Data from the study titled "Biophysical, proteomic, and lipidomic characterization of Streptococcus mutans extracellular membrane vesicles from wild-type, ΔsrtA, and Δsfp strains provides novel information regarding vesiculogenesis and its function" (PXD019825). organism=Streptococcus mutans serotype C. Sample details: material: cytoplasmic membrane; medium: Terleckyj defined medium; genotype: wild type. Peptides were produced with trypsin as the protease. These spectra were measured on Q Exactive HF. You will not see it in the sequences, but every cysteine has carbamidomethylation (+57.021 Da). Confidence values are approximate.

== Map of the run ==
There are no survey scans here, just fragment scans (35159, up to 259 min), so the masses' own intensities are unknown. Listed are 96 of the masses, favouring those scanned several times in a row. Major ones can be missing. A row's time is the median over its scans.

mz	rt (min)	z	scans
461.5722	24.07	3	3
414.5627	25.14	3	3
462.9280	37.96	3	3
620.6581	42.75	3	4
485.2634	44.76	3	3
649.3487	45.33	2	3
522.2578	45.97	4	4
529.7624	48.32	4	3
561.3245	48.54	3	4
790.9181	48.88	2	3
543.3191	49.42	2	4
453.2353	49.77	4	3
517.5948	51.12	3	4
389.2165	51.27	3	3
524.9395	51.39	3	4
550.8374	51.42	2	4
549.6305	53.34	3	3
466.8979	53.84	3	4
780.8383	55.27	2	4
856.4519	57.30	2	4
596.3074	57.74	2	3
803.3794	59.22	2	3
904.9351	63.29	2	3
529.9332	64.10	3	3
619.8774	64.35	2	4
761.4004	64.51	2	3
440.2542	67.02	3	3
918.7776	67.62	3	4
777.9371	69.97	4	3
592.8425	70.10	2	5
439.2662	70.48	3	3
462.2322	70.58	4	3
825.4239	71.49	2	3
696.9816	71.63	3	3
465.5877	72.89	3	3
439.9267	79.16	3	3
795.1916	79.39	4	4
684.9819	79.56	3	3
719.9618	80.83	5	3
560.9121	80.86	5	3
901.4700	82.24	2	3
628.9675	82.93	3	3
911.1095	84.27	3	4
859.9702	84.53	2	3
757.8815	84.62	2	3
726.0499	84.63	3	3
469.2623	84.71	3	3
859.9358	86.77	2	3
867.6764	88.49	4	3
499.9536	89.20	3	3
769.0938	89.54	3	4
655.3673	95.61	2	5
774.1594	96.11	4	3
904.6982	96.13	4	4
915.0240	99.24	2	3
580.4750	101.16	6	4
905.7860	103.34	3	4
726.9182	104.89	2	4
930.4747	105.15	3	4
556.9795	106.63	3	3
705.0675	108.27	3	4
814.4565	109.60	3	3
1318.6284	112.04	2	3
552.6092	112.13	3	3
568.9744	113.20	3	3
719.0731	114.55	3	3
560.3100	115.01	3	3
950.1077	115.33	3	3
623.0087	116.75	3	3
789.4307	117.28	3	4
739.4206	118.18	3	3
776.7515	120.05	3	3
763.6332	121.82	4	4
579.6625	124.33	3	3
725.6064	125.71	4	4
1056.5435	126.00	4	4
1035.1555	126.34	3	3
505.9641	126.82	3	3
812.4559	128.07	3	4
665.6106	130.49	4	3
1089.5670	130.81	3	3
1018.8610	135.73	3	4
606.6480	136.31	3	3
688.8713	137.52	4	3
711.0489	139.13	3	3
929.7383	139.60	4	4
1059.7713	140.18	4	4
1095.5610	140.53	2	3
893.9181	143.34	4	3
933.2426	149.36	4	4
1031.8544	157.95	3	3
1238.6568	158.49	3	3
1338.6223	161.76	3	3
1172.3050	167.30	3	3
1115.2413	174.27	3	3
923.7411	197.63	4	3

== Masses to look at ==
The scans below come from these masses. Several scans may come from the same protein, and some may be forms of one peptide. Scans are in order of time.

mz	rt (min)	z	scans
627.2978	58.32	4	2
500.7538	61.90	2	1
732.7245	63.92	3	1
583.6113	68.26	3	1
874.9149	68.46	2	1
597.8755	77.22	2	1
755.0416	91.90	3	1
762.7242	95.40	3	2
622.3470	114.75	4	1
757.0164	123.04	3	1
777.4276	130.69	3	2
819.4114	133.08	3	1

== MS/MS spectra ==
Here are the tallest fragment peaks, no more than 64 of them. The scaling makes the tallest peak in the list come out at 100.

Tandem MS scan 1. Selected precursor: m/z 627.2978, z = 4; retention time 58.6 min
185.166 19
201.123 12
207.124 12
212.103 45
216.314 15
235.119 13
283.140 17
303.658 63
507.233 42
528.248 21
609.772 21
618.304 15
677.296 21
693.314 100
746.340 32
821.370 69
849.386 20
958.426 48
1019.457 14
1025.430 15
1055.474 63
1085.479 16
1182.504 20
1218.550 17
Peak identities:
  207.124 internal PH-28
  212.103 internal PN
  235.119 internal PH
  283.140 internal PNA
  507.233 y5
  528.248 y9^2
  609.772 y10^2
  677.296 internal PNAQEH
  693.314 y6
  746.340 y19^3
  821.370 y7
  849.386 y14^2
  958.426 y8
  1055.474 y9
  1218.550 y10
Possible sequences:
1) VGIPNAQEHINDYPHQWSGGMR: fairly confident
Source protein: Oligopeptide ABC transporter, ATP-binding protein OppD (oppD, Q8DW22)

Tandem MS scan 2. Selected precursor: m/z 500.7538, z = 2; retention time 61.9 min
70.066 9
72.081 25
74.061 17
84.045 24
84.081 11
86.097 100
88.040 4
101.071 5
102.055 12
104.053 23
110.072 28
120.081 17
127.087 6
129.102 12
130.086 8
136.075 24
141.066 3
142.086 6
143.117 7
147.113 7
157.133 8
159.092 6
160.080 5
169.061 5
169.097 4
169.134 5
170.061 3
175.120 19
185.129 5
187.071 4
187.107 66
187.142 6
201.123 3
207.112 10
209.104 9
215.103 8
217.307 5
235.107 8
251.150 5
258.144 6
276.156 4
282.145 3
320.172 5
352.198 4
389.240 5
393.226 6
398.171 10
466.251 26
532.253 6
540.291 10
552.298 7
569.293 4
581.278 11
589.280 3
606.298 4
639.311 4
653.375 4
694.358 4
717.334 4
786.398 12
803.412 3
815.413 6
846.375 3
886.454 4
Peak identities:
  72.081 imm(V)
  84.045 imm(E-18)
  84.081 imm(K-17)
  86.097 imm(L/I)
  88.040 a1
  102.055 imm(E)
  120.081 imm(F)
  129.102 y1-18
  130.086 y1-17
  136.075 imm(Y)
  147.113 y1
  187.107 a2
  207.112 internal SF-28
  215.103 b2
  235.107 internal SF
  258.144 y2-18
  276.156 y2
  389.240 y3
  398.171 internal SFY
  552.298 y4
  786.398 y6
Possible sequences:
1) DVSFYLEK: confident
Source protein: Oligopeptide ABC transporter, ATP-binding protein OppD (oppD, Q8DW22)
Another precursor seems to contribute: RYPDGQELFFAR, 3+, precursor 500.25. Ions: y1 175.120, b2 320.172, y3 393.226, b4 532.253, y4 540.291, y5 653.375, b6 717.334, b7 846.375

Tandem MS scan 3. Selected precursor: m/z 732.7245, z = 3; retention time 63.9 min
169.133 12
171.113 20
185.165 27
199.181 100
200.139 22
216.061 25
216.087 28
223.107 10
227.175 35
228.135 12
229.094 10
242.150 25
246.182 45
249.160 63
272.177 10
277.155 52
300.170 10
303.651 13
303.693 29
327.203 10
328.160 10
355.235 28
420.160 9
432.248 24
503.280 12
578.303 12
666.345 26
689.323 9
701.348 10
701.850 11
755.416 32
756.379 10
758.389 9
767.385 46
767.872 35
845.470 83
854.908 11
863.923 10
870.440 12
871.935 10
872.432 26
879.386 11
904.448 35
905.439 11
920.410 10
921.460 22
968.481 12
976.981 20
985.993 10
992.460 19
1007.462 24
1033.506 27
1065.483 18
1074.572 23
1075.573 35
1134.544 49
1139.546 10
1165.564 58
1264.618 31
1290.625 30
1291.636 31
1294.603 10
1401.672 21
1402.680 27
Peak identities:
  199.181 a2
  227.175 b2
  246.182 y2
  328.160 internal VNN
  355.235 b3
  432.248 y4
  503.280 y5
  666.345 y6
  701.348 y12^2
  701.850 y12^2 13C
  767.385 y7
  871.935 y15^2
  904.448 y8
  921.460 y16^2
  976.981 y17-17^2
  1033.506 y9-18
  1165.564 y10
  1264.618 y11
  1401.672 y12
  1402.680 y12 13C
Possible sequences:
1) ILQVNNLHVNFHTYAGEVK: confident
Source protein: Oligopeptide ABC transporter, ATP-binding protein OppD (oppD, Q8DW22)

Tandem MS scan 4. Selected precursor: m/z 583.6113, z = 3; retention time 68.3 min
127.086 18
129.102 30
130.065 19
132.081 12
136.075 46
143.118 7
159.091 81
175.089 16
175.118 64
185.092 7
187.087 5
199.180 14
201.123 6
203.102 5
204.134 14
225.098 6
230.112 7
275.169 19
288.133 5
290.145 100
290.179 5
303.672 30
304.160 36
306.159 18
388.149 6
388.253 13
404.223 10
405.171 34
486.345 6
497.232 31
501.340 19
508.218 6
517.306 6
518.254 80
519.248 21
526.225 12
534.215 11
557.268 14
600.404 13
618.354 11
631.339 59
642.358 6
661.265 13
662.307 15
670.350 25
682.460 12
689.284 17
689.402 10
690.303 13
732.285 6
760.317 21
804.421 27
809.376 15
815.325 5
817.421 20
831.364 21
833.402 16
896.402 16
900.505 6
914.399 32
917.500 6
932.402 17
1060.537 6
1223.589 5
Peak identities:
  136.075 imm(Y)
  159.091 imm(W)
  175.118 y1
  225.098 internal SH
  288.133 internal TW
  290.145 y2
  388.149 y3-17
  405.171 y3
  508.218 b5-18
  518.254 y4
  526.225 b5
  631.339 y5
  689.284 b6
  760.317 b7
  817.421 y6
  831.364 b8
  914.399 b9-18
  932.402 b9
  1060.537 y9
  1223.589 y10
Possible sequences:
1) VSDSHYAATWLLDDR: confident
Source protein: Oligopeptide ABC transporter, ATP-binding protein OppD (oppD, Q8DW22)
Another precursor seems to contribute: AMSLTQSENDAVIIAGK, 3+, precursor 583.30. Ions: y2 204.134, y3 275.169, y4 388.253, y5 501.340, y6 600.404, y9 900.505

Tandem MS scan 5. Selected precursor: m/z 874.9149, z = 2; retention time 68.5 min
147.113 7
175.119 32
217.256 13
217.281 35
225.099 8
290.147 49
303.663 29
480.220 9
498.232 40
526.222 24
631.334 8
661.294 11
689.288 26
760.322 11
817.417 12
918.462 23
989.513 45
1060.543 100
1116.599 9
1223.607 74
The same neutral mass as scan 4, in a different charge state and at about the same time. Recurring here: scan 4's b6, b7, y1, y2, y5, y6, y9 and y10.
Peak identities:
  175.119 y1
  225.099 internal SH
  290.147 y2
  498.232 a5
  526.222 b5
  631.334 y5
  661.294 a6
  689.288 b6
  760.322 b7
  817.417 y6
  918.462 y7
  989.513 y8
  1060.543 y9
  1223.607 y10
Possible sequences:
1) VSDSHYAATWLLDDR: confident
Source protein: Oligopeptide ABC transporter, ATP-binding protein OppD (oppD, Q8DW22)

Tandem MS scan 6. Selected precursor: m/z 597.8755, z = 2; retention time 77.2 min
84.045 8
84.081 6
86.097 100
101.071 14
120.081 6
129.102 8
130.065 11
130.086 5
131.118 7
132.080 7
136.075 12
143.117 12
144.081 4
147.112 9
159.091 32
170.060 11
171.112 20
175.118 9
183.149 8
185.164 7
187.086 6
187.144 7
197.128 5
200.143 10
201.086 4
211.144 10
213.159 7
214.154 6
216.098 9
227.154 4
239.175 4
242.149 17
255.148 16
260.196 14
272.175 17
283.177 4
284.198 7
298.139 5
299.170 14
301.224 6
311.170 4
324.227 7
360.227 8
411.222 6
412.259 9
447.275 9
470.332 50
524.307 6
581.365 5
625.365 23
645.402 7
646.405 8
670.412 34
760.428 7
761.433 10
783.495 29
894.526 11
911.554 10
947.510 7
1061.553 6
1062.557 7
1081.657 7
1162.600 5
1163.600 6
Peak identities:
  84.045 imm(E-18)
  84.081 imm(K-17)
  86.097 imm(L/I)
  101.071 imm(Q)
  129.102 y1-18
  130.086 y1-17
  143.117 a2
  147.112 y1
  171.112 b2
  183.149 internal PI-28
  201.086 internal AE
  211.144 internal PI
  214.154 internal LQ-28
  242.149 internal LQ
  260.196 y2
  284.198 b3
  298.139 internal AEP
  299.170 internal GLQ
  324.227 internal PII
  411.222 internal IAEP
  412.259 b4
  447.275 y8-18^2
  470.332 y4
  581.365 y5-18
  670.412 y6
  783.495 y7
  894.526 y8-17
  911.554 y8
  1081.657 y10
Possible sequences:
1) IGLQIAEPIIK: confident
Source protein: Oligopeptide ABC transporter, ATP-binding protein OppD (oppD, Q8DW22)

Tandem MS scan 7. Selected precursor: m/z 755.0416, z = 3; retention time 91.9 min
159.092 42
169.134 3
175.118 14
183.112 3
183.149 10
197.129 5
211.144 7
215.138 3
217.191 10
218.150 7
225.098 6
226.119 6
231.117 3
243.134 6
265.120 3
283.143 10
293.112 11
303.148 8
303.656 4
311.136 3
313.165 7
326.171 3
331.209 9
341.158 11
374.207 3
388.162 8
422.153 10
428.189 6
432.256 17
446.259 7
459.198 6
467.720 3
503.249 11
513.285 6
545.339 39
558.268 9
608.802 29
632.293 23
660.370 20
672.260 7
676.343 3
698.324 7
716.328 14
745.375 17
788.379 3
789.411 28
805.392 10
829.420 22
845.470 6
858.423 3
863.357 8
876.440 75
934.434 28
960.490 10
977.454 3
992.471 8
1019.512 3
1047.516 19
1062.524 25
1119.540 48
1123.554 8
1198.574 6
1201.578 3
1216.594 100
Peak identities:
  159.092 imm(W)
  175.118 y1
  183.149 internal PI-28
  197.129 internal IT-18
  211.144 internal PI
  215.138 internal IT
  243.134 internal EL
  265.120 internal YE-28
  293.112 internal YE
  303.148 b2
  331.209 y3
  341.158 internal PGW
  374.207 internal PIY
  422.153 internal YEE
  428.189 internal PGWS
  432.256 y4
  467.720 b7^2
  503.249 internal PIYE
  513.285 b4
  545.339 y5
  608.802 y11^2
  632.293 internal PIYEE
  660.370 y6
  672.260 internal PGWSED
  676.343 b5
  745.375 internal PIYEEL
  789.411 y7
  805.392 b6
  858.423 y8-18
  876.440 y8
  934.434 b7
  1047.516 b8
  1062.524 y9
  1119.540 y10
  1198.574 y11-18
  1216.594 y11
Possible sequences:
1) CK[Methyl]PIYEELPGWSEDITGVR: fairly confident
Source protein: Adenylosuccinate synthetase (purA, Q8DW14)

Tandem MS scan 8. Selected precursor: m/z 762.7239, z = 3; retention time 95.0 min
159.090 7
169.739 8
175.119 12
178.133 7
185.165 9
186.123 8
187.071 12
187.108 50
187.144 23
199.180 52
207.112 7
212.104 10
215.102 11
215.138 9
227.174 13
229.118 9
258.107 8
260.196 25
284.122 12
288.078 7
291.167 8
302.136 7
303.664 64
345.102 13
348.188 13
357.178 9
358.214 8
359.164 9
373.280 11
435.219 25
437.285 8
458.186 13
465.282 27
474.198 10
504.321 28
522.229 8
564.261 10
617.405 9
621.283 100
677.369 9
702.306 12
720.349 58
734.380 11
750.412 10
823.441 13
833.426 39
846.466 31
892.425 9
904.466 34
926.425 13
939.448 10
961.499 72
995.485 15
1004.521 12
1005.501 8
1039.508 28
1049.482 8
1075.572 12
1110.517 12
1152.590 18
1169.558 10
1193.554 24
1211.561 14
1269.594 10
Peak identities:
  186.123 y2-18
  187.108 a2
  215.102 b2
  284.122 b3-18
  291.167 y3
  302.136 b3
  348.188 y4
  435.219 y5
  564.261 y6
  621.283 y7
  720.349 y8
  833.426 y9
  904.466 y10
  1039.508 b9
  1269.594 b11
Possible sequences:
1) DVSFYLEKGETLAIVGESGSGK: confident
Source protein: Oligopeptide ABC transporter, ATP-binding protein OppD (oppD, Q8DW22)

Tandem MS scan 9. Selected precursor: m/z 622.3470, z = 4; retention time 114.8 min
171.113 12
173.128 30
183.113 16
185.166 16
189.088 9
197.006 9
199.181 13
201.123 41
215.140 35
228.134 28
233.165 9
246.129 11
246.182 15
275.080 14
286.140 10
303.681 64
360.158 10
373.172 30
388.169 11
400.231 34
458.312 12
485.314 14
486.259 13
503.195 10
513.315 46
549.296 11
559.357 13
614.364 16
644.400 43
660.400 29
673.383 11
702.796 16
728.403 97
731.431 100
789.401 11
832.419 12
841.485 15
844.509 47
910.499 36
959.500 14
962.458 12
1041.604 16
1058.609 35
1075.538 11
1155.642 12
Peak identities:
  171.113 internal GI
  173.128 internal LS-28
  183.113 internal LS-18
  201.123 internal LS
  215.140 internal IT
  228.134 internal NL
  246.182 y2
  275.080 internal NC
  286.140 internal GLD
  373.172 internal SGLD
  400.231 b4
  503.195 internal NCID
  513.315 b5
  614.364 b6
  644.400 y6
  728.403 b7
  731.431 y7
  841.485 b8
  844.509 y8
  910.499 b9-18
  1041.604 b10
  1058.609 y10
  1155.642 b11
Possible sequences:
1) RVSGITNLSLNCIDVLSGLDIVK: confident
Source protein: Adenylosuccinate synthetase (purA, Q8DW14)

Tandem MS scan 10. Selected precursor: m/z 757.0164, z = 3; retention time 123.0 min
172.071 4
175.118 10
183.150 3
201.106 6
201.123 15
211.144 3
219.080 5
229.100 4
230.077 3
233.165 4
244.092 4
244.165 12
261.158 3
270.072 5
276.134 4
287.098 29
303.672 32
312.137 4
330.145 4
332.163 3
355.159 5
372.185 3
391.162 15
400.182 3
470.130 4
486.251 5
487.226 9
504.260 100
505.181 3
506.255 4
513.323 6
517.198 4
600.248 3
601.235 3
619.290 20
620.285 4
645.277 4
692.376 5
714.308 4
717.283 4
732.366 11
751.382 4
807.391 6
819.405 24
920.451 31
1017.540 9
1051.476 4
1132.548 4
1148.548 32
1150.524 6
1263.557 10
Peak identities:
  172.071 b2
  175.118 y1
  201.106 internal PM-28
  201.123 internal IS
  219.080 internal SM
  229.100 internal PM
  230.077 internal ND
  233.165 internal IF-28
  244.092 internal QD
  261.158 internal IF
  270.072 b3-17
  276.134 internal FQ
  287.098 b3
  312.137 internal PMT-18
  330.145 internal PMT
  332.163 internal ISM
  372.185 a4
  391.162 internal FQD
  400.182 b4
  486.251 y4-18
  487.226 y4-17
  504.260 y4
  600.248 b6-18
  601.235 b6-17
  619.290 y5
  714.308 b7-17
  732.366 y6
  819.405 y7
  920.451 y8
  1051.476 y9
  1148.548 y10
  1263.557 y11
Possible sequences:
1) GNDISMIFQDPMTSLDPTMR: confident
Source protein: Oligopeptide ABC transporter, ATP-binding protein OppD (oppD, Q8DW22)

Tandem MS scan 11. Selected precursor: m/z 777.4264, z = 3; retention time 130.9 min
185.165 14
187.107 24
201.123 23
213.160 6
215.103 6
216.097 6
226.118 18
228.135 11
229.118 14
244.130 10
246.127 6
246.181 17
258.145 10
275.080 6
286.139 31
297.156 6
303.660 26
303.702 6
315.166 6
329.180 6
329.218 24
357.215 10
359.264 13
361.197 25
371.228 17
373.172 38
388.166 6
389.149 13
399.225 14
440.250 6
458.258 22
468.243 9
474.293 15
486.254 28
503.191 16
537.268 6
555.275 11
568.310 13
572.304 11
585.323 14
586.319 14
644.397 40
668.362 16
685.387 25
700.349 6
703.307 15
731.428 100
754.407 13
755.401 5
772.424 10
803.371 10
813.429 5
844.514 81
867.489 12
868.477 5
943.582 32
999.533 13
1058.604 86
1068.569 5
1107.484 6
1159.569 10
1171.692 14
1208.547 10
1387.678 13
Against scan 9, the neutral mass is about 156.10 Da lighter. Recurring here: that scan's y2, y6, y7, y8 and y10. Shifted by that mass: that scan's b4 to 244.130 (b3 here), b5 to 357.215 (b4 here), b6 to 458.258 (b5 here), b7 to 572.304 (b6 here), b8 to 685.387 (b7 here).
Peak identities:
  185.165 internal VL-28
  187.107 b2
  201.123 internal LS
  213.160 internal VL
  215.103 internal DV
  216.097 internal TN
  226.118 b3-18
  228.135 internal NL
  229.118 internal ID
  244.130 b3
  246.181 y2
  258.145 internal SGI
  275.080 internal NC
  286.139 internal GLD
  297.156 internal NLS-18
  315.166 internal NLS
  329.180 internal ITN
  329.218 a4
  357.215 b4
  359.264 y3
  371.228 internal LSGL
  373.172 internal SGLD
  388.166 internal LNC
  389.149 internal CID
  399.225 internal GLDI
  440.250 b5-18
  458.258 b5
  474.293 y4
  503.191 internal NCID
  555.275 b6-17
  572.304 b6
  644.397 y6
  668.362 b7-17
  685.387 b7
  731.428 y7
  754.407 b8-18
  755.401 b8-17
  772.424 b8
  844.514 y8
  867.489 b9-18
  868.477 b9-17
  943.582 y9
  1058.604 y10
  1159.569 b11
  1171.692 y11
  1387.678 b13
Possible sequences:
1) VSGITNLSLNCIDVLSGLDIVK: confident
Source protein: Adenylosuccinate synthetase (purA, Q8DW14)

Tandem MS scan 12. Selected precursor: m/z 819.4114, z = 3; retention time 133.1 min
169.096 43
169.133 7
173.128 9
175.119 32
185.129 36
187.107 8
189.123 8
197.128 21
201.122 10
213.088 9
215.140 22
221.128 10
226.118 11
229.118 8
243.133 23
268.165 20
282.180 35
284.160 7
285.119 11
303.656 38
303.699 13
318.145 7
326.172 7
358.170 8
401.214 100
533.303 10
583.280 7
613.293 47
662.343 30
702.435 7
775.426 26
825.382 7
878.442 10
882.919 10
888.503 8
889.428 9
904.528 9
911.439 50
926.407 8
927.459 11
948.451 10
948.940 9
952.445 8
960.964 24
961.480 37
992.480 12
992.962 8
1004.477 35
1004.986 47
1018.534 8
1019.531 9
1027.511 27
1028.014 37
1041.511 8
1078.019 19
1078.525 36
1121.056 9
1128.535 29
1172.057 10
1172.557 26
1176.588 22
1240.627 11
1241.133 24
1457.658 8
Peak identities:
  173.128 a2
  189.123 y2
  201.122 b2
  284.160 b3-18
  825.382 y14-18^2
  882.919 y15^2
  911.439 y16^2
  926.407 b9
  948.451 b17^2
  952.445 y17-17^2
  960.964 y17^2
  1004.477 y18^2
  1004.986 y18^2 13C
  1041.511 b19^2
  1078.019 y19^2
  1078.525 y19^2 13C
  1128.535 y20^2
  1172.057 y21^2
  1172.557 y21^2 13C
Possible sequences:
1) ISTFSVGPDRDQTNILESVWGL with a sodium ion in place of a proton (+21.982 Da); the site is not settled: fairly confident
Source protein: Adenylosuccinate synthetase (purA, Q8DW14)

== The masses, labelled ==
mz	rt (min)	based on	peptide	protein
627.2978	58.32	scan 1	VGIPNAQEHINDYPHQWSGGMR	oppD
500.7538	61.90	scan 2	DVSFYLEK	oppD
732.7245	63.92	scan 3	ILQVNNLHVNFHTYAGEVK	oppD
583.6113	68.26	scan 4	VSDSHYAATWLLDDR	oppD
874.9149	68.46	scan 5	VSDSHYAATWLLDDR	oppD
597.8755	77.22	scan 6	IGLQIAEPIIK	oppD
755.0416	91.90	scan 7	CK[Methyl]PIYEELPGWSEDITGVR	purA
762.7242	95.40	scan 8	DVSFYLEKGETLAIVGESGSGK	oppD
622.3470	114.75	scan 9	RVSGITNLSLNCIDVLSGLDIVK	purA
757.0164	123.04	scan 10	GNDISMIFQDPMTSLDPTMR	oppD
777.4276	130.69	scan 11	VSGITNLSLNCIDVLSGLDIVK	purA
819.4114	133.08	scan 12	ISTFSVGPDRDQTNILESVWGL + a sodium ion in place of a proton (+21.982 Da) (site open)	purA

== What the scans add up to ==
- Scans 1, 2, 3, 4, 5, 6, 8 and 10: 7 peptides of Oligopeptide ABC transporter, ATP-binding protein OppD (oppD, Q8DW22). These scans cover residues 6-24, 28-49, 90-120, 140-161 and 309-323 of its 350 residues.
- Scans 7, 9, 11 and 12: 4 peptides of Adenylosuccinate synthetase (purA, Q8DW14). These scans cover residues 319-341, 366-384 and 408-429 of its 429 residues.